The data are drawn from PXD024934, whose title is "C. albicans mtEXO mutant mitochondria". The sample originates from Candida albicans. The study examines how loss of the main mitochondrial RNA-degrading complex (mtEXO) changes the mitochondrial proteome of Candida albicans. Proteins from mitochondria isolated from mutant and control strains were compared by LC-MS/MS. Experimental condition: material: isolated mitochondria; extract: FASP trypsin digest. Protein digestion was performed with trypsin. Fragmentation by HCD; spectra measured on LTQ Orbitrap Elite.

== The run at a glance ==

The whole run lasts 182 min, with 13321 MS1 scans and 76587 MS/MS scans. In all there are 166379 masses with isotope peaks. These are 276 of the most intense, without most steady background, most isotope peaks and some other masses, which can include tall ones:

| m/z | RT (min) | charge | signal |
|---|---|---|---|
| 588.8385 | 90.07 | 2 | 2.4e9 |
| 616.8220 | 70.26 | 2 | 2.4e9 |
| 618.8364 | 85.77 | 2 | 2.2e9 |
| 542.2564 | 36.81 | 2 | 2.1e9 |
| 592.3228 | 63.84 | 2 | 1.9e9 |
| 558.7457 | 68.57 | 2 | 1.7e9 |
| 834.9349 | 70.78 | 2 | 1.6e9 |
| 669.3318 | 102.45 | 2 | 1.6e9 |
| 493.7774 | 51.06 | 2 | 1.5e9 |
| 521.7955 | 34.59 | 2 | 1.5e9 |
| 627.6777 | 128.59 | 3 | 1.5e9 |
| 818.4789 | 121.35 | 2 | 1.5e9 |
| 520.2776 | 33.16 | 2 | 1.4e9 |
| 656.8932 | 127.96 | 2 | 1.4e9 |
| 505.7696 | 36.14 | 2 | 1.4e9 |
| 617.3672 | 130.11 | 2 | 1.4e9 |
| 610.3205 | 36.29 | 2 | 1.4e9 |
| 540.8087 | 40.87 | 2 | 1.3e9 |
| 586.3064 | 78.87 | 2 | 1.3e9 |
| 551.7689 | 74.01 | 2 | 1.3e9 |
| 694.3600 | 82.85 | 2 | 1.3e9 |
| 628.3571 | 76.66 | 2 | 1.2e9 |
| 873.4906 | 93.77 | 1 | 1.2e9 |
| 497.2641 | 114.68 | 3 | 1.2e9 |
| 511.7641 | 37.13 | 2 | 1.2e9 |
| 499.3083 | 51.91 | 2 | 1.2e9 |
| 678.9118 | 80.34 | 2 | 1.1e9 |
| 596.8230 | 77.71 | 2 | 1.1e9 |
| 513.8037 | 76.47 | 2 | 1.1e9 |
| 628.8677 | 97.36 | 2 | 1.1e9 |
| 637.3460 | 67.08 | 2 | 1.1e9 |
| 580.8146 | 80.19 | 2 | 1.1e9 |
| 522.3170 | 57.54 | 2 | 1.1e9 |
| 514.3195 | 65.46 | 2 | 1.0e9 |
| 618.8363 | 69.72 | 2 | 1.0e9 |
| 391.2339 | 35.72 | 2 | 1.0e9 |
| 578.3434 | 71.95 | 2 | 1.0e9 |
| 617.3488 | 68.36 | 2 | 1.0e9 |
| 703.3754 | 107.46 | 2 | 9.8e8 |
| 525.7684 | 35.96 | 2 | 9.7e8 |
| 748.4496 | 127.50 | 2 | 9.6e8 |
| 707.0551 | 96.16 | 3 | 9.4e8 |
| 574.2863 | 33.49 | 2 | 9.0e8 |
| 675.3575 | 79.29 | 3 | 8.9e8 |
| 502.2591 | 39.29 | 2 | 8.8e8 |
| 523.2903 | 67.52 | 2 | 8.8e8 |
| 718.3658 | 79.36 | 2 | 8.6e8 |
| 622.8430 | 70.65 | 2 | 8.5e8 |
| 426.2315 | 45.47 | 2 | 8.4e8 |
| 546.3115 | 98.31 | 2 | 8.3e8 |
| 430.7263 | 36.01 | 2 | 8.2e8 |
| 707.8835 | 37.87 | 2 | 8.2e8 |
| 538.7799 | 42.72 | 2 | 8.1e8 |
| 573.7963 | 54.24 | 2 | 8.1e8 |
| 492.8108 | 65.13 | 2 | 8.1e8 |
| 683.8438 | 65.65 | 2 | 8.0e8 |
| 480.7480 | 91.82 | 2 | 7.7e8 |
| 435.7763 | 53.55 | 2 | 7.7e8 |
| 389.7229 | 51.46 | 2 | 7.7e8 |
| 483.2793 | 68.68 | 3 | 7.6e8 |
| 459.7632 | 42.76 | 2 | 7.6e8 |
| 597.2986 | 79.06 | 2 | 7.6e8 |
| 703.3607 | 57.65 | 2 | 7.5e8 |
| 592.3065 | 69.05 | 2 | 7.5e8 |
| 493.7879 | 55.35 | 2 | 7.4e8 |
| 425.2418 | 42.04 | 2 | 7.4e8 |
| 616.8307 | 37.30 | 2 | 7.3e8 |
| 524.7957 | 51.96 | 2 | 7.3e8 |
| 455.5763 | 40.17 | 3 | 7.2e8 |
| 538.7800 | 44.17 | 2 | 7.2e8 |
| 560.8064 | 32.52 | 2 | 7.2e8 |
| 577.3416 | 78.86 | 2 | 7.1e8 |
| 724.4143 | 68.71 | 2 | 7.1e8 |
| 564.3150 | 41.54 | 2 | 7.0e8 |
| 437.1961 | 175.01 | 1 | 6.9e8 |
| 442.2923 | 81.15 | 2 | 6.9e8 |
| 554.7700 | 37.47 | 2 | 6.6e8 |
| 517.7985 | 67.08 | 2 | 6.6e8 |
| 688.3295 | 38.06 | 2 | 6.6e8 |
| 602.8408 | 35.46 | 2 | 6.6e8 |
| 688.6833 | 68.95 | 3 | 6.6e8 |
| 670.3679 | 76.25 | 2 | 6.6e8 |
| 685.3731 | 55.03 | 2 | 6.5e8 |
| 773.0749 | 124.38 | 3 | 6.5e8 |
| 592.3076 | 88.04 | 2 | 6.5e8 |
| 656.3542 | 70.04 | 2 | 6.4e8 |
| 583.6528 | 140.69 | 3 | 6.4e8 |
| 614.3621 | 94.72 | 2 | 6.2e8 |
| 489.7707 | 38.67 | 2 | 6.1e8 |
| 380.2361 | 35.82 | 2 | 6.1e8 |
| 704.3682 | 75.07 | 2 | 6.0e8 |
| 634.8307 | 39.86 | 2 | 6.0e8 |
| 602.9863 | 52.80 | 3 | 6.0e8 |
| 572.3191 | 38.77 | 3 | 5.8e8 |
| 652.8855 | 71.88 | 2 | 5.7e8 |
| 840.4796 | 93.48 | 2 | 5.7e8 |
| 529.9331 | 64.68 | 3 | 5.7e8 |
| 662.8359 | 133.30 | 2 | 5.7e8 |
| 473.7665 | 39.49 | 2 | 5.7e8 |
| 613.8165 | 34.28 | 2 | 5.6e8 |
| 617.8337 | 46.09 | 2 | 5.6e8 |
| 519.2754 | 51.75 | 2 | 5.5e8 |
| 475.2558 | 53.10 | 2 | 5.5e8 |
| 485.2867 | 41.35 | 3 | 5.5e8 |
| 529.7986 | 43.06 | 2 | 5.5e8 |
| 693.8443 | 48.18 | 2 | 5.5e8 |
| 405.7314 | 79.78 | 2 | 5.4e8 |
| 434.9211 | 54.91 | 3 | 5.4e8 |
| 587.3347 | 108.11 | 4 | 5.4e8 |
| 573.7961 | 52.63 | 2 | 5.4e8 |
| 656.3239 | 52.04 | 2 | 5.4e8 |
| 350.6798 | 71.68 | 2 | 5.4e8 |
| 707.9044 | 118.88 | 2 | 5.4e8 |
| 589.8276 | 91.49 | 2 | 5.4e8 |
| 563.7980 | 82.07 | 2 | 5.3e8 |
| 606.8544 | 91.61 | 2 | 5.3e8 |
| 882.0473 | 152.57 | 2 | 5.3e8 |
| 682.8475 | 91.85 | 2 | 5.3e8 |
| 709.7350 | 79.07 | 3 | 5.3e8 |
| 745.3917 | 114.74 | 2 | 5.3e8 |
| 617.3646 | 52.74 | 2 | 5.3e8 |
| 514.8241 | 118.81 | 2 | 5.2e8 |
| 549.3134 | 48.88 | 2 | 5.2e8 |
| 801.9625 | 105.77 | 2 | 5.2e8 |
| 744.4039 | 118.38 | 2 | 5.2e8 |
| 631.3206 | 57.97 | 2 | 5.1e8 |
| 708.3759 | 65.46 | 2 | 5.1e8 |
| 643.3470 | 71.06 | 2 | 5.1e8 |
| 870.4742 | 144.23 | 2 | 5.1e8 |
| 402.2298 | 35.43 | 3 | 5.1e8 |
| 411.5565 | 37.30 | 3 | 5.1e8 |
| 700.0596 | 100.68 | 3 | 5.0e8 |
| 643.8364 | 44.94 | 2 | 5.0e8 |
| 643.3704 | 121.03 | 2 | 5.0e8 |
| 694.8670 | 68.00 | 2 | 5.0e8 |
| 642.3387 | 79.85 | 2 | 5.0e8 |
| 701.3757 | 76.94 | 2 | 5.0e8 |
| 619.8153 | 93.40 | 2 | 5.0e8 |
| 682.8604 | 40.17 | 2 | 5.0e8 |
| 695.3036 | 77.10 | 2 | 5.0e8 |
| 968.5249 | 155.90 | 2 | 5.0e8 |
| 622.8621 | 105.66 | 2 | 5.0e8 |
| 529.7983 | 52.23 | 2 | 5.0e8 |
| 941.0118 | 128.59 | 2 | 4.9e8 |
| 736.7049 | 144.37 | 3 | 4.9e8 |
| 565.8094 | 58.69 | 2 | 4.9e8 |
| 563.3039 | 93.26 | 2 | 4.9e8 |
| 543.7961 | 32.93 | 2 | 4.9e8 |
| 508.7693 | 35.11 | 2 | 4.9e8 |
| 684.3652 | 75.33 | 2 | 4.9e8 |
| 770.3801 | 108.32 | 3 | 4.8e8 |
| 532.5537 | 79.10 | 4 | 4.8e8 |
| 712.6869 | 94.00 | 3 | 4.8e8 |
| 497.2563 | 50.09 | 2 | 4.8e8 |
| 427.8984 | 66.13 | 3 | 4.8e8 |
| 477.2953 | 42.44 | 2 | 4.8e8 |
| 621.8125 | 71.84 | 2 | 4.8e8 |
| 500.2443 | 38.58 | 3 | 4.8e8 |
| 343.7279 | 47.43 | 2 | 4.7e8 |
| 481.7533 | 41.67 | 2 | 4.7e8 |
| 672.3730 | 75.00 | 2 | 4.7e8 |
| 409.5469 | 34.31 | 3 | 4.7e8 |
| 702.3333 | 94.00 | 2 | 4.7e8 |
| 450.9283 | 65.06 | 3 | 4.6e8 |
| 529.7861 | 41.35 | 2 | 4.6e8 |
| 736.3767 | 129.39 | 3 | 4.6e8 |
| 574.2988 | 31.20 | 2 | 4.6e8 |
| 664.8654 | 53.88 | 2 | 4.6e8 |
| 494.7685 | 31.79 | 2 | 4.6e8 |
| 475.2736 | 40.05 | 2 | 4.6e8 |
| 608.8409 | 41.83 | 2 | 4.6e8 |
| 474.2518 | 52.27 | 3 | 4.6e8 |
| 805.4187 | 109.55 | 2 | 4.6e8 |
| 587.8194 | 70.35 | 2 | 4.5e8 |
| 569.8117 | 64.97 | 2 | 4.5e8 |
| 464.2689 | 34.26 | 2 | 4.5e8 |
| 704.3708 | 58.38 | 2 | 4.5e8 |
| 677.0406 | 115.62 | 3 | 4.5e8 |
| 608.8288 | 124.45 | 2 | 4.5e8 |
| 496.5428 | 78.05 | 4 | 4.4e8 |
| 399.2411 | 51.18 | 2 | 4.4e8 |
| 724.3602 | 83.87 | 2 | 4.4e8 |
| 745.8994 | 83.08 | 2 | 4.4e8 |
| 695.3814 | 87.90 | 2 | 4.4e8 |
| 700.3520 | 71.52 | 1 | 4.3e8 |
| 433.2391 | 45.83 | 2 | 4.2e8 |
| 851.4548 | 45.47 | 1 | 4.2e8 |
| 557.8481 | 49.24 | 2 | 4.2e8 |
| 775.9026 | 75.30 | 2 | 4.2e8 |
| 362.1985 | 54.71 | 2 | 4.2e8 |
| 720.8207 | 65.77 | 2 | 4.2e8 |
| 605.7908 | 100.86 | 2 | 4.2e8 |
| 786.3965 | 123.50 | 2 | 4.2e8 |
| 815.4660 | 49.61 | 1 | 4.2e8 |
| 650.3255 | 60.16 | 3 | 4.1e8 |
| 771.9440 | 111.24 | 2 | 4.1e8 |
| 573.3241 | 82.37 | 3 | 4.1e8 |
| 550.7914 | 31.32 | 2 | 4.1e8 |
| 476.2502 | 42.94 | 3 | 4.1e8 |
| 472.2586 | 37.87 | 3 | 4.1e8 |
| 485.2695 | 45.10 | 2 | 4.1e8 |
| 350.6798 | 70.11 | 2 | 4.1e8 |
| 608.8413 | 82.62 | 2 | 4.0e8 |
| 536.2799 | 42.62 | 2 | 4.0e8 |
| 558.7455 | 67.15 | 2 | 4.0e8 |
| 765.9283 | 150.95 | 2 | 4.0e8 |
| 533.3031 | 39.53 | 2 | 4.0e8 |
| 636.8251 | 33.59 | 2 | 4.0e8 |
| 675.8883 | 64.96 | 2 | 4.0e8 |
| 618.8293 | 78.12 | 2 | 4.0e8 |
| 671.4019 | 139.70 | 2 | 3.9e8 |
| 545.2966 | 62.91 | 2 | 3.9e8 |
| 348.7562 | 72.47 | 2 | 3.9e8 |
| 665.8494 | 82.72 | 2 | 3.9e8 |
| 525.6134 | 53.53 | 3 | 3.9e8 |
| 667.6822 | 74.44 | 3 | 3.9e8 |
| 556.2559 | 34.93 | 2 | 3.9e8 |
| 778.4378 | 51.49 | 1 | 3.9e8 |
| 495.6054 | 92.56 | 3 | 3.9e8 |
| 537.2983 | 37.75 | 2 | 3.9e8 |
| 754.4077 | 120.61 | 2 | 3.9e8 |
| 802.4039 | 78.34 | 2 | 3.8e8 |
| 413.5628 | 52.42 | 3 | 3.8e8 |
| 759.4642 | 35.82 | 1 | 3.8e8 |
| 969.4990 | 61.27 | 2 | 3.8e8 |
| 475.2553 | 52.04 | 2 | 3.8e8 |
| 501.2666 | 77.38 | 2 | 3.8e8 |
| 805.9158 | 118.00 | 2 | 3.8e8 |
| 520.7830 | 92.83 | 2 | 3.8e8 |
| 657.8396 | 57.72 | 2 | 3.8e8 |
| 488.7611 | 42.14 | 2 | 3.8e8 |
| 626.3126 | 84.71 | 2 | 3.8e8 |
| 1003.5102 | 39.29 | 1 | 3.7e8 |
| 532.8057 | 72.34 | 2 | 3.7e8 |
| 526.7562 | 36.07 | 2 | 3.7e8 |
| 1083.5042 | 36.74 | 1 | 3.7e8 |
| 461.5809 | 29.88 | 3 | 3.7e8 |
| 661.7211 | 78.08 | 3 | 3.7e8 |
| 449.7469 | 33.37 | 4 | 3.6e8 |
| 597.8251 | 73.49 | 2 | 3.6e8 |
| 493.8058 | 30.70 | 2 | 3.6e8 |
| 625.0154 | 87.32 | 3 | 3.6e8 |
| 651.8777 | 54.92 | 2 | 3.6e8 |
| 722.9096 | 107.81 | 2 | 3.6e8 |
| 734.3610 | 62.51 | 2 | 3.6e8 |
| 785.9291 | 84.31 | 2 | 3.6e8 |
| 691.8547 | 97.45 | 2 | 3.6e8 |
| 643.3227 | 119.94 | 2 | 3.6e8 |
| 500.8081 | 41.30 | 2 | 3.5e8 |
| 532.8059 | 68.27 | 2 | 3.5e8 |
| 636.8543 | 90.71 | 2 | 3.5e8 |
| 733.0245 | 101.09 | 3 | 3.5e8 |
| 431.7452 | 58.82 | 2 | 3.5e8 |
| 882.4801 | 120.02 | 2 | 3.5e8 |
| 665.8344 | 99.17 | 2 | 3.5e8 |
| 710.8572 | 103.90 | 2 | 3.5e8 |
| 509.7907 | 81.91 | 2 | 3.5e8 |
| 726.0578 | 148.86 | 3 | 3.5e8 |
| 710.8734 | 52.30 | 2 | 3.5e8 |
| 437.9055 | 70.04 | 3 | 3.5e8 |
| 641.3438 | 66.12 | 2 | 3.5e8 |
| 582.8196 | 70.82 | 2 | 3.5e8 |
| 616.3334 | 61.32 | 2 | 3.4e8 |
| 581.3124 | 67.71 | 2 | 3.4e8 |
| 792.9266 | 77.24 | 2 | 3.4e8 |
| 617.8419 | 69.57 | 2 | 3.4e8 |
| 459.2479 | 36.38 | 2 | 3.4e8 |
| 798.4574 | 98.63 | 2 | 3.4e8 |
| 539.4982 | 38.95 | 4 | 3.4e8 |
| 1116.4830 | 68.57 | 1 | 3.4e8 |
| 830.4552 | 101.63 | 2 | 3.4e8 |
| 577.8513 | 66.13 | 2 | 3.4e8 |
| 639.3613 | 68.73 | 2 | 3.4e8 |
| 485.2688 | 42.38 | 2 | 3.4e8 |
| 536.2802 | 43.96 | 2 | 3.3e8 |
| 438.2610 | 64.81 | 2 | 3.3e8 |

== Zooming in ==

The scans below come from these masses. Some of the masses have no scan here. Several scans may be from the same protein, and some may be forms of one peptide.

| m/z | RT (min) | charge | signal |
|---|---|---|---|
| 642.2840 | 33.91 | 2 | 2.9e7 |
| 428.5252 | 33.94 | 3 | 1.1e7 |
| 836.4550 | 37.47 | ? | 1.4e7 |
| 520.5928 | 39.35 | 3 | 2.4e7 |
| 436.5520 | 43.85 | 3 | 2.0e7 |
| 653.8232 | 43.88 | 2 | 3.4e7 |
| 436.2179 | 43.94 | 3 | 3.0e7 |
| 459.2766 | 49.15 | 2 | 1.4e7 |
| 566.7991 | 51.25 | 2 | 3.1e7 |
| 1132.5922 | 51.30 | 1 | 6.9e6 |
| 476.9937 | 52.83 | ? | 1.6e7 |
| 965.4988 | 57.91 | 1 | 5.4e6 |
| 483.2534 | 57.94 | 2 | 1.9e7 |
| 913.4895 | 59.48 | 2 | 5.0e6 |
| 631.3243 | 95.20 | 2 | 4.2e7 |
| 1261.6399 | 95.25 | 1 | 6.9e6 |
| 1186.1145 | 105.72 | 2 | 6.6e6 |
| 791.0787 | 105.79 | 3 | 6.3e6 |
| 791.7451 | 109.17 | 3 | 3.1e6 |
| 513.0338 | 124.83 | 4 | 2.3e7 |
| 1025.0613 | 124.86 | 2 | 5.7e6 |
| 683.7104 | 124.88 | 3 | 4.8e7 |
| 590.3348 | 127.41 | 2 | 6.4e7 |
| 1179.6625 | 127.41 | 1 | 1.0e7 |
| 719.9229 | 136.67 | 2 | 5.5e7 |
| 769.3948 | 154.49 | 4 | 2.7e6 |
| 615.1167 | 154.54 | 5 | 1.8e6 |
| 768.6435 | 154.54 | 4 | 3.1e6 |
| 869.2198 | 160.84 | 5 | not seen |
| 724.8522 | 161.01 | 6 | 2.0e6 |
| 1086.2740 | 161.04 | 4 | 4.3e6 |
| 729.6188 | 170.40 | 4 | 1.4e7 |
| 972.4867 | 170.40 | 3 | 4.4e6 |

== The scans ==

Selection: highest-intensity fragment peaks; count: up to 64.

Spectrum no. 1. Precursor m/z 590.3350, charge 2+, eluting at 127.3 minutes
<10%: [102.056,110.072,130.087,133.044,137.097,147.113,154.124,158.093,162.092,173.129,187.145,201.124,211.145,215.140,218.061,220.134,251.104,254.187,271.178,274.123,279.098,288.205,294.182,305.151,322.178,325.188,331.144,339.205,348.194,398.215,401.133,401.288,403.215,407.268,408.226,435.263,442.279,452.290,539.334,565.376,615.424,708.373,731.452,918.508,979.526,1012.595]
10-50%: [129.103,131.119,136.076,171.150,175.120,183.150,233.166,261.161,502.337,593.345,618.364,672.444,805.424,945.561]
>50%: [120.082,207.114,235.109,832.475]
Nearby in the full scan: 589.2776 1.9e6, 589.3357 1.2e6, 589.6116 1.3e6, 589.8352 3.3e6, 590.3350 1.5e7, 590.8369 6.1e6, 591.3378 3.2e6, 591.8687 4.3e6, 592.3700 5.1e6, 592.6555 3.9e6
Candidate sequences: {"SFLC[Carbamidomethyl]GITLLR": 0.99}
Source protein: ATP synthase complex assembly protein (CAALFM_C102290CA, A0A1D8PCP8)
Peak identities: 120.08 immonium F, 133.04 immonium C(cam), 158.09 y1-NH3, 175.12 y1, 187.15 int. IT-CO, 207.11 a2, 215.14 int. IT, 218.06 int. C[Carbamidomethyl]G, 233.17 int. FL-CO, 235.11 b2, 261.16 int. FL, 271.18 y2-NH3, 274.12 int. LC[Carbamidomethyl], 288.21 y2, 331.14 int. LC[Carbamidomethyl]G, 348.19 b3, 401.29 y3, 408.23 y7-NH3²⁺, 502.34 y4, 615.42 y5, 672.44 y6, 832.48 y7, 945.56 y8

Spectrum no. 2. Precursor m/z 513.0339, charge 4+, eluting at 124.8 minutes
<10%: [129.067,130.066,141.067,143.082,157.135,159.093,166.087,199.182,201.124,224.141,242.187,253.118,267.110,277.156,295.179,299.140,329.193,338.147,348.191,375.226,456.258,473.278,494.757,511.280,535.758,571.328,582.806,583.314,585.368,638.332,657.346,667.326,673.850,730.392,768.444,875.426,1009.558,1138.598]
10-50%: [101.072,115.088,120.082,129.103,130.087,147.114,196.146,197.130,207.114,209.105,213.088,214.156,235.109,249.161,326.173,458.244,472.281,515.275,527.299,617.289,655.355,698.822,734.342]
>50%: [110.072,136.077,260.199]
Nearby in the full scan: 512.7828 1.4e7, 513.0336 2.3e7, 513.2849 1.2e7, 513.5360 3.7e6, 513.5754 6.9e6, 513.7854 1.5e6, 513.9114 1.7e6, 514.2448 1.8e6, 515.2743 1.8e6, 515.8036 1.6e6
Candidate sequences: {"QLAYLIAHEWTHLPDIK isolated at M+1": 0.99}
Source protein: ATP synthase complex assembly protein (CAALFM_C102290CA, A0A1D8PCP8)
Peak identities: 101.07 a1, 110.07 immonium H, 129.10 y1-H2O, 130.09 y1-NH3, 136.08 immonium Y, 147.11 y1, 159.09 immonium W, 207.11 int. AY-CO, 209.11 int. AH, 213.09 int. PD, 214.16 a2, 224.14 b2-H2O, 235.11 int. AY, 242.19 y2-H2O, 249.16 int. YL-CO, 260.20 y2, 267.11 int. HE, 277.16 int. YL, 295.18 b3-H2O, 326.17 int. LPD, 338.15 int. AHE, 375.23 y3, 458.24 b4-H2O, 472.28 y4, 511.28 b9-H2O²⁺, 571.33 b5-H2O, 585.37 y5, 638.33 y10²⁺, 673.85 y11²⁺, 730.39 y12²⁺, 1009.56 y8, 1138.60 y9

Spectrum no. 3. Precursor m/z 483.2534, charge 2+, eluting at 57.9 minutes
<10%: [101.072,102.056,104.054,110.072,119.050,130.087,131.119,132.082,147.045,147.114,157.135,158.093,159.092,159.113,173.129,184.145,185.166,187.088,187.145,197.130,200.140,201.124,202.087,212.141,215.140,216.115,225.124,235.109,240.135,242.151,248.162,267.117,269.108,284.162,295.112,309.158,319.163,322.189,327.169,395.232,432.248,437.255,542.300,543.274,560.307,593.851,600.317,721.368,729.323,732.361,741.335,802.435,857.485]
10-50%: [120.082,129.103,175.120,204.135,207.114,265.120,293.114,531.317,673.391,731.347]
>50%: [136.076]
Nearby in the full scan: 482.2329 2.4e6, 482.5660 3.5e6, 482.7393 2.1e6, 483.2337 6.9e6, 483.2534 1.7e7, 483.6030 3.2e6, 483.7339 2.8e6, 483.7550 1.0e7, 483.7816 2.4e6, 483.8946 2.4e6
Candidate sequences: {"YEIQLDGK": 0.99}
Source protein: ATP synthase complex assembly protein (CAALFM_C102290CA, A0A1D8PCP8)
Peak identities: 101.07 immonium Q, 102.06 immonium E, 129.10 y1-H2O, 130.09 y1-NH3, 136.08 immonium Y, 147.11 y1, 204.14 y2, 242.15 int. IQ, 265.12 a2, 293.11 b2, 319.16 y3, 432.25 y4, 542.30 y5-H2O, 560.31 y5, 673.39 y6, 802.44 y7

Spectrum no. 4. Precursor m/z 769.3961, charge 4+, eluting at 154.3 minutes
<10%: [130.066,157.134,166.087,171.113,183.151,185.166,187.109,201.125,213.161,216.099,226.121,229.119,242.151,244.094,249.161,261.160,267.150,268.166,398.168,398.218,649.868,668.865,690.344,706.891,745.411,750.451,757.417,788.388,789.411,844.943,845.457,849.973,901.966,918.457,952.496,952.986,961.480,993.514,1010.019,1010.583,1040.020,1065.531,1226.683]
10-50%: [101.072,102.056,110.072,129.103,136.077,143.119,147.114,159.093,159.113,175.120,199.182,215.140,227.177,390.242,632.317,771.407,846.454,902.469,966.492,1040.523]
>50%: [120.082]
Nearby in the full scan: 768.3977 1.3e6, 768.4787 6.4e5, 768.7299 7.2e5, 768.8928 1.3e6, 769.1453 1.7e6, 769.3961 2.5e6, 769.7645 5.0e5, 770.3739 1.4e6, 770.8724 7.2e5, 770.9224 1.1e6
Candidate sequences: {"RQEEIYRPLINEFNEFFTIYAHNK isolated at M+3": 0.99}
Source protein: ATP synthase complex assembly protein (CAALFM_C102290CA, A0A1D8PCP8)
Peak identities: 101.07 immonium Q, 102.06 immonium E, 110.07 immonium H, 120.08 immonium F, 129.10 y1-H2O, 136.08 immonium Y, 147.11 y1, 199.18 int. LI-CO, 215.14 int. TI, 216.10 int. NE-CO, 227.18 int. LI, 244.09 int. NE, 261.16 y2, 398.22 y3, 632.32 y5, 649.87 b10²⁺, 706.89 b11²⁺, 745.41 y6, 771.41 b12²⁺, 844.94 b13²⁺, 846.45 y7, 901.97 b14²⁺, 902.47 b14²⁺ isotope, 966.49 b15²⁺, 993.51 y8, 1040.02 b16²⁺, 1040.52 y17-NH3²⁺

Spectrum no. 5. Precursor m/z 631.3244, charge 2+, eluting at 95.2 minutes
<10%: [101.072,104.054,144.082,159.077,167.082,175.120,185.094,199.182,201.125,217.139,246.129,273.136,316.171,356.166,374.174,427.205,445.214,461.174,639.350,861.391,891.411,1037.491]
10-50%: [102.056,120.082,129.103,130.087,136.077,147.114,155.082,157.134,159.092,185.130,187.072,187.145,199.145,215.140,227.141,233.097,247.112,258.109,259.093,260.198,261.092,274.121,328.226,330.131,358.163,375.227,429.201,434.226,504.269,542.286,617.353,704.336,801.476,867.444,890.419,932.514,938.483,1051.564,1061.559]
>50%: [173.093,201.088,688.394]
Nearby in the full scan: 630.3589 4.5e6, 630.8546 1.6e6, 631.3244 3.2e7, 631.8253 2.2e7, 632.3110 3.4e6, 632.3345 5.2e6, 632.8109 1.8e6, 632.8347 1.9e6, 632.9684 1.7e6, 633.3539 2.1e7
Candidate sequences: {"AEEMLALEDIK": 0.99}
Source protein: ATP synthase complex assembly protein (CAALFM_C102290CA, A0A1D8PCP8)
Peak identities: 102.06 immonium E, 104.05 immonium M, 129.10 y1-H2O, 130.09 y1-NH3, 147.11 y1, 157.13 int. LA-CO, 173.09 a2, 185.13 int. LA, 201.09 b2, 233.10 int. EM-CO, 259.09 int. EE, 260.20 y2, 261.09 int. EM, 316.17 int. MLA, 330.13 b3, 356.17 int. EML-H2O, 358.16 int. LED, 374.17 int. EML, 375.23 y3, 429.20 int. ALED, 445.21 int. EMLA, 461.17 b4, 504.27 y4, 617.35 y5, 688.39 y6, 801.48 y7, 932.51 y8, 1061.56 y9

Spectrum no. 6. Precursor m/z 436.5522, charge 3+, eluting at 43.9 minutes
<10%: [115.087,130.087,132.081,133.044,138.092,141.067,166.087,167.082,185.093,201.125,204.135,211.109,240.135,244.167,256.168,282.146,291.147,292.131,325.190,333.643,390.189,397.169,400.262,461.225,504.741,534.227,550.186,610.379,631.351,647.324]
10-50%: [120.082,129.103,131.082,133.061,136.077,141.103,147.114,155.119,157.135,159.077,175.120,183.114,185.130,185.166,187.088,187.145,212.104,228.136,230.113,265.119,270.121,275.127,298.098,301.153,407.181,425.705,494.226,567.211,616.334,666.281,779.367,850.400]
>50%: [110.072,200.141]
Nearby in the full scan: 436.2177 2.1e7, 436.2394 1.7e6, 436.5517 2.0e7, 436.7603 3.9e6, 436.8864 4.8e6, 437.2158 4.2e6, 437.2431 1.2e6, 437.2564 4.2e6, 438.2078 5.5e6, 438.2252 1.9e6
Candidate sequences: {"NLASAALVC[Carbamidomethyl]HHN isolated at M+1": 0.99}
Source protein: ATP synthase complex assembly protein (CAALFM_C102290CA, A0A1D8PCP8)
Peak identities: 110.07 immonium H, 133.04 immonium C(cam), 133.06 y1, 200.14 a2, 211.11 b2-NH3, 212.10 int. ASA-H2O, 228.14 b2, 230.11 int. ASA, 256.17 int. AAL, 270.12 y2, 282.15 b3-NH3, 301.15 int. ASAA, 333.64 y5²⁺, 390.19 y6²⁺, 397.17 int. VC[Carbamidomethyl]H, 407.18 y3, 425.71 y7²⁺, 461.23 y8²⁺, 504.74 y9²⁺, 534.23 int. VC[Carbamidomethyl]HH, 550.19 y4-NH3, 567.21 y4, 666.28 y5, 779.37 y6, 850.40 y7

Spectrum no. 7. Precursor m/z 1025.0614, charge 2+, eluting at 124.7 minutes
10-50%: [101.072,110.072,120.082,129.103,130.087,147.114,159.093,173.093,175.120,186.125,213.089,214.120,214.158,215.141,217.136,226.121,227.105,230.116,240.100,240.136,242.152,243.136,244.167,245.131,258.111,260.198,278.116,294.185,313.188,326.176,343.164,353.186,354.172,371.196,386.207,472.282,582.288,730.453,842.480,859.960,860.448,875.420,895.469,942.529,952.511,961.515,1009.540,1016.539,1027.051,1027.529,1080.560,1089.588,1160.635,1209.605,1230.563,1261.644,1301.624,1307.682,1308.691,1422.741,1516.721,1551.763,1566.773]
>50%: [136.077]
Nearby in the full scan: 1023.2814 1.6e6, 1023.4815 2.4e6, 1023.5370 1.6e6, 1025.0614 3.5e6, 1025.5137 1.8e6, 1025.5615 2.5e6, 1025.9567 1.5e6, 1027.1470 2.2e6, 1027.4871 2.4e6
Candidate sequences: {"QLAYLIAHEWTHLPDIK isolated at M+1": 0.30}
Source protein: ATP synthase complex assembly protein (CAALFM_C102290CA, A0A1D8PCP8), if the peptide is right
Peak identities: 101.07 a1, 110.07 immonium H, 129.10 y1-H2O, 130.09 y1-NH3, 136.08 immonium Y, 147.11 y1, 159.09 immonium W, 214.16 a2, 242.15 b2, 260.20 y2, 313.19 b3, 472.28 y4, 859.96 y14-NH3²⁺, 895.47 y15-NH3²⁺, 1009.54 y8, 1308.69 b11-H2O

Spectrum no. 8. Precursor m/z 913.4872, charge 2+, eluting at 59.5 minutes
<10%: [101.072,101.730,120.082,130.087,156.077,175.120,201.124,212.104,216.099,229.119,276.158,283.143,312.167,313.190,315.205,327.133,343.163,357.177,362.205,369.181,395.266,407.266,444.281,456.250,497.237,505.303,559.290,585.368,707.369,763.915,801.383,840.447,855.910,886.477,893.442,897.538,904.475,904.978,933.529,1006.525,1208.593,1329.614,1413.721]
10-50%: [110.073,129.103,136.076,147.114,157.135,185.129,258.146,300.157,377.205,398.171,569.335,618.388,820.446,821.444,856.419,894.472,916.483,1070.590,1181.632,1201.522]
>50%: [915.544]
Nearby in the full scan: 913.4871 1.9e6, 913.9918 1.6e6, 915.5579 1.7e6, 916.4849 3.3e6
Candidate sequences: {"AIDLSQQHLSDLKTEK": 0.99}
Source protein: ATP synthase complex assembly protein (CAALFM_C102290CA, A0A1D8PCP8)
Peak identities: 101.07 immonium Q, 110.07 immonium H, 129.10 y1-H2O, 130.09 y1-NH3, 147.11 y1, 157.14 a2, 185.13 b2, 258.15 y2-H2O, 276.16 y2, 300.16 b3, 377.21 y3, 505.30 y4, 618.39 y5, 707.37 y12²⁺, 763.92 y13²⁺, 820.45 y7, 821.44 y14²⁺, 840.45 b15²⁺, 893.44 b8, 904.48 prec-H2O²⁺, 904.98 prec-NH3²⁺, 933.53 y8, 1006.53 b9, 1070.59 y9, 1181.63 y10-NH3, 1208.59 b11, 1413.72 y12
Likely also present: DPNAVKPDEWDESAPR (2+, m/z 913.43): 175.12 y1, 327.13 b3, 398.17 b4, 497.24 b5, 559.29 y5, 1201.52 y10, 1329.61 y11

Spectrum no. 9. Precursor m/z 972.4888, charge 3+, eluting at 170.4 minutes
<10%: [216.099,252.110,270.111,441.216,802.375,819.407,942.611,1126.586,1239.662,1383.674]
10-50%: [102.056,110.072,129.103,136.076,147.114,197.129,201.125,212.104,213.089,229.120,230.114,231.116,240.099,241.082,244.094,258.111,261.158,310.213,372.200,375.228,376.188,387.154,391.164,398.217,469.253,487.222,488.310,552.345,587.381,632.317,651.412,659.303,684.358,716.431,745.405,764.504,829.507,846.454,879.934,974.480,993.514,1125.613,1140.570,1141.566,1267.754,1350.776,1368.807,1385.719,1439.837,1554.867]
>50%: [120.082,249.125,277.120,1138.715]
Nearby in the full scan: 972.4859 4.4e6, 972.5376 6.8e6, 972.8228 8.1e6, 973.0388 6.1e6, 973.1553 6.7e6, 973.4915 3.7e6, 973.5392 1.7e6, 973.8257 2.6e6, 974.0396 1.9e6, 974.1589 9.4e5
Candidate sequences: {"QEEIYRPLINEFNEFFTIYAHNK": 0.99}
Source protein: ATP synthase complex assembly protein (CAALFM_C102290CA, A0A1D8PCP8)
Peak identities: 102.06 immonium E, 110.07 immonium H, 120.08 immonium F, 129.10 y1-H2O, 136.08 immonium Y, 147.11 y1, 216.10 int. NE-CO, 230.11 a2, 231.12 int. FT-H2O, 240.10 b2-H2O, 241.08 b2-NH3, 244.09 int. NE, 249.13 int. FT, 252.11 int. HN, 258.11 b2, 261.16 y2, 387.15 b3, 391.16 int. NEF, 398.22 y3, 469.25 y4, 632.32 y5, 684.36 b11-H2O²⁺, 745.41 y6, 802.38 b6-NH3, 819.41 b6, 846.45 y7, 879.93 b14-NH3²⁺, 993.51 y8, 1125.61 b9-NH3, 1383.67 y11, 1385.72 b11
Likely also present: EFLDATEPVLLEVIVEK (2+, m/z 972.54): 277.12 b2, 375.23 y3, 488.31 y4, 587.38 y5, 829.51 y7, 1138.72 y10, 1267.75 y11, 1368.81 y12, 1439.84 y13, 1554.87 y14

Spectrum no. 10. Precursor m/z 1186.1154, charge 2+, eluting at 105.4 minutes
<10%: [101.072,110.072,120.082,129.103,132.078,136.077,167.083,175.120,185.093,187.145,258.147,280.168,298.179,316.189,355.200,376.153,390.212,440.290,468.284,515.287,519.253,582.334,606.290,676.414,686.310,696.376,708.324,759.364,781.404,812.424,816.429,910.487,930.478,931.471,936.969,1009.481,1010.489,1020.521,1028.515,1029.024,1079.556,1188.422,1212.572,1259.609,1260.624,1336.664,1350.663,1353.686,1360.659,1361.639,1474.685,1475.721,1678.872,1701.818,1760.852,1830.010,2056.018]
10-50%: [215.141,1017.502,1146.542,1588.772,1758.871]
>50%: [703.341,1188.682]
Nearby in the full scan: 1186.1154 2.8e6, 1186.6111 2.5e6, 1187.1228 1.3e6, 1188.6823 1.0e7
Candidate sequences: {"TLTPSLGINNTIESNIPSETNR": 0.99}
Source protein: ATP synthase complex assembly protein (CAALFM_C102290CA, A0A1D8PCP8)
Peak identities: 167.08 int. PS-H2O, 175.12 y1, 185.09 int. PS, 187.15 a2, 215.14 b2, 258.15 int. SLG, 298.18 b3-H2O, 316.19 b3, 355.20 int. PSLG, 390.21 y3, 468.28 int. PSLGI, 519.25 y4, 606.29 y5, 686.31 y6-NH3, 703.34 y6, 816.43 y7, 930.48 y8, 1017.50 y9, 1028.52 y19²⁺, 1029.02 y19²⁺ isotope, 1146.54 y10, 1259.61 y11, 1360.66 y12, 1474.69 y13, 1588.77 y14, 1701.82 y15, 1758.87 y16, 2056.02 y19

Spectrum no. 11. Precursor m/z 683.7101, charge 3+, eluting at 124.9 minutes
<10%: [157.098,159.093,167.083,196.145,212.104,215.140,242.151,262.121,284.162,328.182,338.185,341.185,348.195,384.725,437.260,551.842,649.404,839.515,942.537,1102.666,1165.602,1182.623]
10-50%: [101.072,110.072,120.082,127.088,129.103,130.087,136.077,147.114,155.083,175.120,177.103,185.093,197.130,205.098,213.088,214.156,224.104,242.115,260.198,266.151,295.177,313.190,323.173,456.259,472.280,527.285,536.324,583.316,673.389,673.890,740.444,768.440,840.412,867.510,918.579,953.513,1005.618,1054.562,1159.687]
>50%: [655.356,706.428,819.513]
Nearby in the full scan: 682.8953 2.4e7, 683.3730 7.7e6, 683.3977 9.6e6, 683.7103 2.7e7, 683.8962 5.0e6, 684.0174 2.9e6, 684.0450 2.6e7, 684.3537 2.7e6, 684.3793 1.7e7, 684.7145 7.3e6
Candidate sequences: {"QLAYLIAHEWTHLPDIK isolated at M+1": 0.30}
Source protein: ATP synthase complex assembly protein (CAALFM_C102290CA, A0A1D8PCP8), if the peptide is right
Peak identities: 101.07 a1, 110.07 immonium H, 129.10 y1-H2O, 130.09 y1-NH3, 136.08 immonium Y, 147.11 y1, 159.09 immonium W, 214.16 a2, 242.15 b2, 260.20 y2, 295.18 b3-H2O, 313.19 b3, 348.20 int. LAY, 472.28 y4

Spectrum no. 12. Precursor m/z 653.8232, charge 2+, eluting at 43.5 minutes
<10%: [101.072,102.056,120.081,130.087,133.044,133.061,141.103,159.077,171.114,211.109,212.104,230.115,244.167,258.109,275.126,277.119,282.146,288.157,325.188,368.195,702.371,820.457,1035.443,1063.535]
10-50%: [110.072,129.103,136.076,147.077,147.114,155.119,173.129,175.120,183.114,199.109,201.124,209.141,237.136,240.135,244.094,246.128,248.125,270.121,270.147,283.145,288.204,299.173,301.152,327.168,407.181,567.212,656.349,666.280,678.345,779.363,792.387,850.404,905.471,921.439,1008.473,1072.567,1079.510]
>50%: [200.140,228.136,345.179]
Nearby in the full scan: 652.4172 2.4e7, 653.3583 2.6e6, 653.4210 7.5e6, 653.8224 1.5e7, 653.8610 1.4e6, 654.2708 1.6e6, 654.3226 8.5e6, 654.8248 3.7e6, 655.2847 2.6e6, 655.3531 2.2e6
Candidate sequences: {"NLASAALVC[Carbamidomethyl]HHN": 0.99}
Source protein: ATP synthase complex assembly protein (CAALFM_C102290CA, A0A1D8PCP8)
Peak identities: 110.07 immonium H, 133.04 immonium C(cam), 133.06 y1, 200.14 a2, 211.11 b2-NH3, 212.10 int. ASA-H2O, 228.14 b2, 230.12 int. ASA, 270.12 y2, 282.15 b3-NH3, 299.17 b3, 301.15 int. ASAA, 368.20 b4-H2O, 407.18 y3, 567.21 y4, 666.28 y5, 779.36 y6, 850.40 y7, 921.44 y8, 1008.47 y9, 1079.51 y10

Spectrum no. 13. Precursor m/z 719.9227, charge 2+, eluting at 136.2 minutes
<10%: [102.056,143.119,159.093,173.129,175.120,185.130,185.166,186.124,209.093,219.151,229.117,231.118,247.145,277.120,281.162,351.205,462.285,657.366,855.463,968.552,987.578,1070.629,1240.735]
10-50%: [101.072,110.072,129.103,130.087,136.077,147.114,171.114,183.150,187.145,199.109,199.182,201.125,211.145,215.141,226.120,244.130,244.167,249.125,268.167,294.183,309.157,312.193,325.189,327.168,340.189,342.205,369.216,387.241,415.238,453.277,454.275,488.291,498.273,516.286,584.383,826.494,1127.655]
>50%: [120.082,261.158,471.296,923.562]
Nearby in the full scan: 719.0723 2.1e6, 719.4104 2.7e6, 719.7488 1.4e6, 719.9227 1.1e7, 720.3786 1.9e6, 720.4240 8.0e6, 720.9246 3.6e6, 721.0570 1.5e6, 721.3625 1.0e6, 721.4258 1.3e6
Candidate sequences: {"TPLGFPLELPINK": 0.99}
Source protein: ATP synthase complex assembly protein (CAALFM_C102290CA, A0A1D8PCP8)
Peak identities: 102.06 immonium E, 120.08 immonium F, 129.10 y1-H2O, 130.09 y1-NH3, 147.11 y1, 171.11 a2, 183.15 int. PL-CO, 199.11 b2, 211.15 int. PL, 244.13 y2-NH3, 261.16 y2, 268.17 int. PLG, 294.18 b3-H2O, 312.19 b3, 325.19 int. PIN, 340.19 int. PLE, 351.21 b4-H2O, 369.22 b4, 415.24 int. PLGF, 453.28 y8-H2O²⁺, 462.29 y8²⁺, 471.30 y4, 488.29 a5, 498.27 b5-H2O, 516.29 b5, 584.38 y5, 855.46 b8, 923.56 y8, 968.55 b9, 1070.63 y9, 1127.66 y10, 1240.74 y11

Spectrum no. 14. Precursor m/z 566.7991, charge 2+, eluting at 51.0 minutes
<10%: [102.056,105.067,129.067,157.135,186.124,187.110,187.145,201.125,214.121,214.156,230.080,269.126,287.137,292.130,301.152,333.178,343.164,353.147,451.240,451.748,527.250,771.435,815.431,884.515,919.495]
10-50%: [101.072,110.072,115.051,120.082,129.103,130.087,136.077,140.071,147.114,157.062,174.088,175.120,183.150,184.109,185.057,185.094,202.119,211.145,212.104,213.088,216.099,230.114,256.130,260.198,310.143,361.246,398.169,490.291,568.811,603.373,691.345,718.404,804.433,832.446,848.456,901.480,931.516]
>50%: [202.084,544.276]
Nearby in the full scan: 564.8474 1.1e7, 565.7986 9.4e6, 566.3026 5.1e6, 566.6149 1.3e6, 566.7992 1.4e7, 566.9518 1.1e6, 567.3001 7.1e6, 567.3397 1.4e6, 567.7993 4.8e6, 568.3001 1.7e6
Candidate sequences: {"SNVNDIETLK": 0.99}
Source protein: ATP synthase complex assembly protein (CAALFM_C102290CA, A0A1D8PCP8)
Peak identities: 102.06 immonium E, 129.10 y1-H2O, 130.09 y1-NH3, 147.11 y1, 174.09 a2, 185.06 b2-NH3, 202.08 b2, 260.20 y2, 301.15 b3, 343.16 int. NDI, 361.25 y3, 398.17 b4-NH3, 490.29 y4, 603.37 y5, 718.40 y6, 832.45 y7, 931.52 y8

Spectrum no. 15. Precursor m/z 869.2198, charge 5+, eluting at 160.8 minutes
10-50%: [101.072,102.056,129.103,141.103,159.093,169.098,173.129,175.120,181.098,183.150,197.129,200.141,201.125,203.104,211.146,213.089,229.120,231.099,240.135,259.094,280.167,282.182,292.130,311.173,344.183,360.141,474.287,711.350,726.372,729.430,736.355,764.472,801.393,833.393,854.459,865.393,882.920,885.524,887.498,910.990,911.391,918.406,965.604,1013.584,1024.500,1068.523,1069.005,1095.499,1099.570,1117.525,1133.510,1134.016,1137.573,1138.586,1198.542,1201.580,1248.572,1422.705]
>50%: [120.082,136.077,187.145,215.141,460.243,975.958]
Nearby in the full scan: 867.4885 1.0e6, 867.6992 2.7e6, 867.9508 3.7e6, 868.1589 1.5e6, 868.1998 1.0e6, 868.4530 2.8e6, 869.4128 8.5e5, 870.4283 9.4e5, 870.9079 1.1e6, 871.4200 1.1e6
Candidate sequences: {"TLEELVELGNLETIYQTEEWGEVEDTHDVDKHDWLR isolated at M+1": 0.70, "TLEELVELGN[Deamidated]LETIYQTEEWGEVEDTHDVDKHDWLR": 0.20}
A deamidated peptide is hard to tell from a heavier isotope of the unmodified one.
Source protein: ATP synthase complex assembly protein (CAALFM_C102290CA, A0A1D8PCP8)
Peak identities, taking the likeliest candidate: 101.07 immonium Q, 102.06 immonium E, 136.08 immonium Y, 159.09 immonium W, 175.12 y1, 187.15 a2, 197.13 b2-H2O, 215.14 b2, 344.18 b3, 360.14 int. TEE, 474.29 y3, 711.35 y11²⁺, 726.37 y5, 833.39 y13²⁺, 854.46 y6, 882.92 y14²⁺, 975.96 y16²⁺, 1069.01 y17²⁺, 1133.51 y18²⁺, 1134.02 y18²⁺ isotope, 1248.57 y20²⁺

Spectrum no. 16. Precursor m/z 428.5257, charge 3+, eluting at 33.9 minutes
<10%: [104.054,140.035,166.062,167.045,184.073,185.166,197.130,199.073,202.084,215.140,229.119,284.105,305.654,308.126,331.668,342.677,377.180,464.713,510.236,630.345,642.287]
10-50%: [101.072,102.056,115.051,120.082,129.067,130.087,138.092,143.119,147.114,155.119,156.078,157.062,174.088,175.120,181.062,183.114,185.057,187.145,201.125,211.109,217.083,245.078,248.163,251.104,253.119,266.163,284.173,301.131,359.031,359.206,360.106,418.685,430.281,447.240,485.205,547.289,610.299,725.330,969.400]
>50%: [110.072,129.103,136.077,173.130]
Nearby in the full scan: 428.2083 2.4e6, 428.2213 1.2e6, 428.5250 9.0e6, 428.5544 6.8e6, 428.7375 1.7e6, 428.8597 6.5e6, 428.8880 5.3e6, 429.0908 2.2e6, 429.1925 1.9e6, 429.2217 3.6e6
Candidate sequences: {"NSIDEDYYHK": 0.99}
Source protein: ATP synthase complex assembly protein (CAALFM_C102290CA, A0A1D8PCP8)
Peak identities: 102.06 immonium E, 110.07 immonium H, 129.10 y1-H2O, 130.09 y1-NH3, 136.08 immonium Y, 147.11 y1, 174.09 a2, 184.07 b2-H2O, 185.06 b2-NH3, 202.08 b2, 266.16 y2-H2O, 284.17 y2, 305.65 y4²⁺, 360.11 int. DED, 418.69 y6-H2O²⁺, 447.24 y3, 485.21 y7²⁺, 610.30 y4, 642.29 prec²⁺, 725.33 y5, 969.40 y7

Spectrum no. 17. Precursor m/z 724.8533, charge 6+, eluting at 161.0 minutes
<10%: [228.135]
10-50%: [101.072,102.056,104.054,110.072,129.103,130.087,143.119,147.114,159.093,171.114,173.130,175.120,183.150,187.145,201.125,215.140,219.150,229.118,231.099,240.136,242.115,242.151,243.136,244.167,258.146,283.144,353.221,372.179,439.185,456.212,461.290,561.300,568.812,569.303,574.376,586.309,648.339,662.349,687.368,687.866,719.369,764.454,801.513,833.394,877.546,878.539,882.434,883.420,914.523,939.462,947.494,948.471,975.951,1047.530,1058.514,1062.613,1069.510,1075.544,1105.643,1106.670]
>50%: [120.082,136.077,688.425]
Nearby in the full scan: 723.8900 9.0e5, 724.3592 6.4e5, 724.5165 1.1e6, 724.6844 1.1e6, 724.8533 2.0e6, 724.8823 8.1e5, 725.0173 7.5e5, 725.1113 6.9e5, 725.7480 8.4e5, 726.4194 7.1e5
Candidate sequences: {"TLEELVELGNLETIYQTEEWGEVEDTHDVDKHDWLR isolated at M+3": 0.55}
Source protein: ATP synthase complex assembly protein (CAALFM_C102290CA, A0A1D8PCP8), if the peptide is right
Peak identities: 101.07 immonium Q, 102.06 immonium E, 110.07 immonium H, 136.08 immonium Y, 159.09 immonium W, 175.12 y1, 187.15 a2, 215.14 b2, 586.31 b5, 833.39 y13²⁺, 975.95 y16²⁺

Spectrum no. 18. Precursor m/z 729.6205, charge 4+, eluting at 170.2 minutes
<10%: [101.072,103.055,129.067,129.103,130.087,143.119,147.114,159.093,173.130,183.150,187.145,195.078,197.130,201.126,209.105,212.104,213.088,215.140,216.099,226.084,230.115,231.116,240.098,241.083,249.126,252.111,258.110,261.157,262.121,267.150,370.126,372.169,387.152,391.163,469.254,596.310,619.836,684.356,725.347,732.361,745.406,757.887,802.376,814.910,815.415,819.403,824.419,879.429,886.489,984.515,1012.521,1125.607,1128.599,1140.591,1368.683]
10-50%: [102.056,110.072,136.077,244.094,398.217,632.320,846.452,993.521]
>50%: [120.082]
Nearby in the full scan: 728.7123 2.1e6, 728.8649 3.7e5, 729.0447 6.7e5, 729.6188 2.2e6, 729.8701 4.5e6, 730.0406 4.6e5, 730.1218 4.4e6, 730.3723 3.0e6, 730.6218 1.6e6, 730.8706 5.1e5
The same neutral mass as scan 9, at another charge and at about the same time. Shared peaks include scan 9's y1, y2, y3, y4, y5, y6, y7 and y8.
Candidate sequences: {"QEEIYRPLINEFNEFFTIYAHNK": 0.99}
Source protein: ATP synthase complex assembly protein (CAALFM_C102290CA, A0A1D8PCP8)
Peak identities: 101.07 a1, 102.06 immonium E, 110.07 immonium H, 120.08 immonium F, 129.10 y1-H2O, 130.09 y1-NH3, 136.08 immonium Y, 147.11 y1, 187.15 int. TI-CO, 197.13 int. TI-H2O, 209.11 int. AH, 215.14 int. TI, 216.10 int. NE-CO, 226.08 int. NE-H2O, 230.12 a2, 231.12 int. FT-H2O, 240.10 b2-H2O, 241.08 b2-NH3, 244.09 int. NE, 249.13 int. FT, 252.11 int. HN, 258.11 b2, 261.16 y2, 262.12 int. FN, 370.13 b3-NH3, 372.17 int. YAH, 387.15 b3, 391.16 int. NEF, 398.22 y3, 469.25 y4, 619.84 b10-H2O²⁺, 632.32 y5, 684.36 b11-H2O²⁺, 745.41 y6, 757.89 b12-H2O²⁺, 802.38 b6-NH3, 814.91 b13-H2O²⁺, 815.42 b13-H2O²⁺ isotope, 819.40 b6, 846.45 y7, 879.43 b14-H2O²⁺, 993.52 y8, 1012.52 b8-NH3, 1125.61 b9-NH3, 1140.59 y9, 1368.68 b11-NH3

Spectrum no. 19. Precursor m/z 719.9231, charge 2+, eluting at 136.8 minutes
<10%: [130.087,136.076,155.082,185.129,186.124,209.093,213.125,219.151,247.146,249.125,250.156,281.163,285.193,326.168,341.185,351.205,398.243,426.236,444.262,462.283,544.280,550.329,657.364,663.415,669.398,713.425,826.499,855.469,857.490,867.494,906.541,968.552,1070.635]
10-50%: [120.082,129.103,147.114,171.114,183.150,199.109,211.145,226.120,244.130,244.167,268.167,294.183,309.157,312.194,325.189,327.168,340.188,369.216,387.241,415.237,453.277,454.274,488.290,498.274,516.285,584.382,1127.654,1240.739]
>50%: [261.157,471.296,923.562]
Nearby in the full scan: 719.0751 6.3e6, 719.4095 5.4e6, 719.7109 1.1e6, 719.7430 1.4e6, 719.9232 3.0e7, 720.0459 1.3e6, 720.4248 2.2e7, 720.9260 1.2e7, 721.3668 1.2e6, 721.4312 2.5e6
Same precursor as scan 13. Shared peaks include that scan's y2, y4, y5, y8, y8²⁺, y9, y10 and y11.
Candidate sequences: {"TPLGFPLELPINK": 0.99}
Source protein: ATP synthase complex assembly protein (CAALFM_C102290CA, A0A1D8PCP8)
Peak identities: 120.08 immonium F, 129.10 y1-H2O, 130.09 y1-NH3, 147.11 y1, 171.11 a2, 183.15 int. PL-CO, 199.11 b2, 211.15 int. PL, 244.13 y2-NH3, 261.16 y2, 268.17 int. PLG, 294.18 b3-H2O, 312.19 b3, 325.19 int. PIN, 340.19 int. PLE, 351.21 b4-H2O, 369.22 b4, 415.24 int. PLGF, 453.28 y8-H2O²⁺, 454.27 y4-NH3, 462.28 y8²⁺, 471.30 y4, 488.29 a5, 498.27 b5-H2O, 516.29 b5, 550.33 int. PLELP, 584.38 y5, 663.42 int. PLELPI, 669.40 y12²⁺, 713.43 y6, 855.47 b8, 906.54 y8-NH3, 923.56 y8, 968.55 b9, 1070.64 y9, 1127.65 y10, 1240.74 y11

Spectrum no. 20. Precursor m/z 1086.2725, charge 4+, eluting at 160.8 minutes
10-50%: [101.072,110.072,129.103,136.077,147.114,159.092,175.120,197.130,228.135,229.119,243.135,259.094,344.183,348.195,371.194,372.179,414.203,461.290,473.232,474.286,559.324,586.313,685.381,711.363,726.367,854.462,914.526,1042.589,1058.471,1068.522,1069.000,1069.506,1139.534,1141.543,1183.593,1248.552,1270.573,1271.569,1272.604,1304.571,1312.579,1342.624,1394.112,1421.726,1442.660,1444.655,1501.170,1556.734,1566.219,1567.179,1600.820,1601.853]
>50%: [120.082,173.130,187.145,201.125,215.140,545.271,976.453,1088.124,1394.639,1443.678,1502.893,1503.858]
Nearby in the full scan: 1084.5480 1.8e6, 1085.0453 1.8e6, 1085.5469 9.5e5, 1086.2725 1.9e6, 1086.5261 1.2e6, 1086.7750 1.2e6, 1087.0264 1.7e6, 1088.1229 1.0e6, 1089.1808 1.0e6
Candidate sequences: {"TLEELVELGNLETIYQTEEWGEVEDTHDVDKHDWLR isolated at M+1": 0.80, "TLEELVELGN[Deamidated]LETIYQTEEWGEVEDTHDVDKHDWLR": 0.10}
A deamidated peptide is hard to tell from a heavier isotope of the unmodified one.
Source protein: ATP synthase complex assembly protein (CAALFM_C102290CA, A0A1D8PCP8)
Peak identities, taking the likeliest candidate: 101.07 immonium Q, 110.07 immonium H, 136.08 immonium Y, 159.09 immonium W, 175.12 y1, 187.15 a2, 197.13 b2-H2O, 215.14 b2, 344.18 b3, 372.18 int. LEE, 414.20 int. ELGN, 473.23 b4, 474.29 y3, 586.31 b5, 685.38 b6, 711.36 y11²⁺, 726.37 y5, 854.46 y6, 1069.00 y17²⁺, 1069.51 y17²⁺ isotope, 1183.59 y9, 1248.55 y20²⁺, 1312.58 y21²⁺, 1394.11 y22²⁺, 1421.73 y11, 1501.17 y24²⁺, 1556.73 y25-H2O²⁺

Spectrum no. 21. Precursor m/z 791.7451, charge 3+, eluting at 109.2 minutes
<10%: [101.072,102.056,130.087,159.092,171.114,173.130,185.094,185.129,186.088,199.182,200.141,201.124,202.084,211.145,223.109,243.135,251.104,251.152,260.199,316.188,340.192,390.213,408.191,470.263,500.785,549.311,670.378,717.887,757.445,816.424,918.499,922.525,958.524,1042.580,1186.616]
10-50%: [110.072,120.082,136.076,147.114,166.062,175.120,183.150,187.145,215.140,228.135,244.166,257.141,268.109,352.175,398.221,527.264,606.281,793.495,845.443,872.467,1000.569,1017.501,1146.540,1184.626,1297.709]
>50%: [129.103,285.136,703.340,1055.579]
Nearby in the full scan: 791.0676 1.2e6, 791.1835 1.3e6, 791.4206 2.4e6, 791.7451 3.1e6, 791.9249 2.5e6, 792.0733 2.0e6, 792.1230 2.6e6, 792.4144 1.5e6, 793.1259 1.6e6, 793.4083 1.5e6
Candidate sequences: {"TLTPSLGINNTIESNIPSETNR isolated at M+2": 0.65, "TLTPSLGINN[Deamidated]TIESNIPSETNR isolated at M+1": 0.15, "TLTPSLGIN[Deamidated]NTIESNIPSETNR isolated at M+1": 0.10}
A deamidated peptide is hard to tell from a heavier isotope of the unmodified one.
Source protein: ATP synthase complex assembly protein (CAALFM_C102290CA, A0A1D8PCP8)
Peak identities, taking the likeliest candidate: 102.06 immonium E, 175.12 y1, 187.15 a2, 215.14 b2, 316.19 b3, 352.18 y6²⁺, 390.21 y3, 606.28 y5, 670.38 b7, 703.34 y6, 816.42 y7, 1017.50 y9, 1146.54 y10

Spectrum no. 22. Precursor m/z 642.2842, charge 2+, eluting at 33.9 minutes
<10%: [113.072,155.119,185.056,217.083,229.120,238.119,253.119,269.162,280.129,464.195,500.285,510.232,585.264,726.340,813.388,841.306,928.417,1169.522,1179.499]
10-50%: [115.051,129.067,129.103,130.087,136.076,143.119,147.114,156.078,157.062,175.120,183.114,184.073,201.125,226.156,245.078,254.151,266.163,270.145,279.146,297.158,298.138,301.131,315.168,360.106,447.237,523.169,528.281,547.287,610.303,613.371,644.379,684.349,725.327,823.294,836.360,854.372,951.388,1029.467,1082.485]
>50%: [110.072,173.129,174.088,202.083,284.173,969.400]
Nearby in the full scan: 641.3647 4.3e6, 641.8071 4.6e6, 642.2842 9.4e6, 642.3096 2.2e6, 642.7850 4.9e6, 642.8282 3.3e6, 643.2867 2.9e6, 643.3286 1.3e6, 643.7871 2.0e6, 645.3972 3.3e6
The same neutral mass as scan 16, in a different charge state and at about the same time. The peaks in common include scan 16's b2, y1, y2, y3, y4, y5 and y7.
Candidate sequences: {"NSIDEDYYHK": 0.99}
Source protein: ATP synthase complex assembly protein (CAALFM_C102290CA, A0A1D8PCP8)
Peak identities: 110.07 immonium H, 129.10 y1-H2O, 130.09 y1-NH3, 136.08 immonium Y, 147.11 y1, 173.13 int. SI-CO, 174.09 a2, 183.11 int. SI-H2O, 184.07 b2-H2O, 185.06 b2-NH3, 201.13 int. SI, 202.08 b2, 217.08 int. DE-CO, 229.12 int. ID, 245.08 int. DE, 266.16 y2-H2O, 284.17 y2, 297.16 b3-H2O, 298.14 b3-NH3, 301.13 int. YH, 315.17 b3, 360.11 int. DED, 447.24 y3, 464.20 int. YYH, 523.17 int. DEDY, 585.26 y9²⁺, 610.30 y4, 725.33 y5, 836.36 y6-H2O, 854.37 y6, 951.39 y7-H2O, 969.40 y7, 1082.49 y8, 1169.52 y9

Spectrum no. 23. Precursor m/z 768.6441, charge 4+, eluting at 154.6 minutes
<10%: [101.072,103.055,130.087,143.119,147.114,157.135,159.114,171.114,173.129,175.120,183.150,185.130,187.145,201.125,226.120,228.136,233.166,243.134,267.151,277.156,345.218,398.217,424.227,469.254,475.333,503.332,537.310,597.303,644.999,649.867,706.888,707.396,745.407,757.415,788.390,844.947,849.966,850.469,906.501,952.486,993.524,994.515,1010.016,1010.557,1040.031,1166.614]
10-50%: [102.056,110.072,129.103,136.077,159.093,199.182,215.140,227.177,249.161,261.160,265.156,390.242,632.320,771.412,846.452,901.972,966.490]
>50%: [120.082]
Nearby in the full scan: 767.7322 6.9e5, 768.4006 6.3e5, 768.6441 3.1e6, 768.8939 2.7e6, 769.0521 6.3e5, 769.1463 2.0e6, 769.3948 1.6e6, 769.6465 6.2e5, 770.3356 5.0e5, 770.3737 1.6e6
Against scan 18, the neutral mass is about 156.09 Da heavier. Shared peaks include that scan's y1, y2, y3, y4, y5, y6, y7 and y8.
Candidate sequences: {"RQEEIYRPLINEFNEFFTIYAHNK": 0.99}
Source protein: ATP synthase complex assembly protein (CAALFM_C102290CA, A0A1D8PCP8)
Peak identities: 101.07 immonium Q, 102.06 immonium E, 110.07 immonium H, 120.08 immonium F, 129.10 y1-H2O, 130.09 y1-NH3, 136.08 immonium Y, 147.11 y1, 187.15 int. TI-CO, 199.18 int. LI-CO, 215.14 int. TI, 227.18 int. LI, 228.14 int. IN, 243.13 int. EI, 249.16 int. IY-CO, 261.16 y2, 277.16 int. IY, 398.22 y3, 469.25 y4, 632.32 y5, 649.87 b10²⁺, 706.89 b11²⁺, 707.40 b11²⁺ isotope, 745.41 y6, 771.41 b12²⁺, 844.95 b13²⁺, 846.45 y7, 901.97 b14²⁺, 966.49 b15²⁺, 993.52 y8, 1040.03 b16²⁺

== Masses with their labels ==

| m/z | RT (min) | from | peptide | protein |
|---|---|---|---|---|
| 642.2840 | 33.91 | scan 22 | NSIDEDYYHK | ATP synthase complex assembly protein (A0A1D8PCP8) |
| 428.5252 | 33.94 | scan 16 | NSIDEDYYHK | ATP synthase complex assembly protein (A0A1D8PCP8) |
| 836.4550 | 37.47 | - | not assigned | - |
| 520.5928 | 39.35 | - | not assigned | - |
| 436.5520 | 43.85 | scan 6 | NLASAALVC[Carbamidomethyl]HHN isolated at M+1 | ATP synthase complex assembly protein (A0A1D8PCP8) |
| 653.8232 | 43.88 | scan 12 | NLASAALVC[Carbamidomethyl]HHN | ATP synthase complex assembly protein (A0A1D8PCP8) |
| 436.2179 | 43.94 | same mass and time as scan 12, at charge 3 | NLASAALVC[Carbamidomethyl]HHN | ATP synthase complex assembly protein (A0A1D8PCP8) |
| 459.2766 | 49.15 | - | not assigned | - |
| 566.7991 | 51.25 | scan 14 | SNVNDIETLK | ATP synthase complex assembly protein (A0A1D8PCP8) |
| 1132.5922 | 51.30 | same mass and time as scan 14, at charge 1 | SNVNDIETLK | ATP synthase complex assembly protein (A0A1D8PCP8) |
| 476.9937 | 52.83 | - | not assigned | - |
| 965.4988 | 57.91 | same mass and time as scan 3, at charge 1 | YEIQLDGK | ATP synthase complex assembly protein (A0A1D8PCP8) |
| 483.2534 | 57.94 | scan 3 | YEIQLDGK | ATP synthase complex assembly protein (A0A1D8PCP8) |
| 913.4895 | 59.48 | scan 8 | AIDLSQQHLSDLKTEK | ATP synthase complex assembly protein (A0A1D8PCP8) |
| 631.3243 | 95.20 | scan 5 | AEEMLALEDIK | ATP synthase complex assembly protein (A0A1D8PCP8) |
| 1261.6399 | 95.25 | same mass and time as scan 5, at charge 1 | AEEMLALEDIK | ATP synthase complex assembly protein (A0A1D8PCP8) |
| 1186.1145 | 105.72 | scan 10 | TLTPSLGINNTIESNIPSETNR | ATP synthase complex assembly protein (A0A1D8PCP8) |
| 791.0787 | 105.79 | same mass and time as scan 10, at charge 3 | TLTPSLGINNTIESNIPSETNR | ATP synthase complex assembly protein (A0A1D8PCP8) |
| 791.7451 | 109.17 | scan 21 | TLTPSLGINNTIESNIPSETNR isolated at M+2 (uncertain) | ATP synthase complex assembly protein (A0A1D8PCP8) |
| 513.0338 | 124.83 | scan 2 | QLAYLIAHEWTHLPDIK isolated at M+1 | ATP synthase complex assembly protein (A0A1D8PCP8) |
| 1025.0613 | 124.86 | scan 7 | QLAYLIAHEWTHLPDIK isolated at M+1 (only a guess) | ATP synthase complex assembly protein (A0A1D8PCP8), if the peptide is right |
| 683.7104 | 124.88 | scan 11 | QLAYLIAHEWTHLPDIK isolated at M+1 (only a guess) | ATP synthase complex assembly protein (A0A1D8PCP8), if the peptide is right |
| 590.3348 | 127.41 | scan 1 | SFLC[Carbamidomethyl]GITLLR | ATP synthase complex assembly protein (A0A1D8PCP8) |
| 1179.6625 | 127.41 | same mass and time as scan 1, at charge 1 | SFLC[Carbamidomethyl]GITLLR | ATP synthase complex assembly protein (A0A1D8PCP8) |
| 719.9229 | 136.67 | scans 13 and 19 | TPLGFPLELPINK | ATP synthase complex assembly protein (A0A1D8PCP8) |
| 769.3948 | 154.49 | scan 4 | RQEEIYRPLINEFNEFFTIYAHNK isolated at M+3 | ATP synthase complex assembly protein (A0A1D8PCP8) |
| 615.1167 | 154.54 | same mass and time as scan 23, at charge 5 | RQEEIYRPLINEFNEFFTIYAHNK | ATP synthase complex assembly protein (A0A1D8PCP8) |
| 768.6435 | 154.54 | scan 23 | RQEEIYRPLINEFNEFFTIYAHNK | ATP synthase complex assembly protein (A0A1D8PCP8) |
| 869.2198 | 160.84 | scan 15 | TLEELVELGNLETIYQTEEWGEVEDTHDVDKHDWLR isolated at M+1 (uncertain) | ATP synthase complex assembly protein (A0A1D8PCP8) |
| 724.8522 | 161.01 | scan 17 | TLEELVELGNLETIYQTEEWGEVEDTHDVDKHDWLR isolated at M+3 (uncertain) | ATP synthase complex assembly protein (A0A1D8PCP8), if the peptide is right |
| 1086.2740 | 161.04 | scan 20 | TLEELVELGNLETIYQTEEWGEVEDTHDVDKHDWLR isolated at M+1 (uncertain) | ATP synthase complex assembly protein (A0A1D8PCP8) |
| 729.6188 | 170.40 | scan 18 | QEEIYRPLINEFNEFFTIYAHNK | ATP synthase complex assembly protein (A0A1D8PCP8) |
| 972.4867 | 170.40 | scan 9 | QEEIYRPLINEFNEFFTIYAHNK | ATP synthase complex assembly protein (A0A1D8PCP8) |

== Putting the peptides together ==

- Scans 1, 2, 3, 4, 5, 6, 8, 9, 10, 12, 13, 14, 15, 16, 18, 19, 20, 21, 22 and 23: 13 peptides of ATP synthase complex assembly protein (CAALFM_C102290CA, A0A1D8PCP8). These scans cover residues 84-105, 128-135, 139-151, 153-169, 184-210, 238-261, 319-338 and 346-403 of its 403 residues. Scans 7, 11 and 17 may belong here too.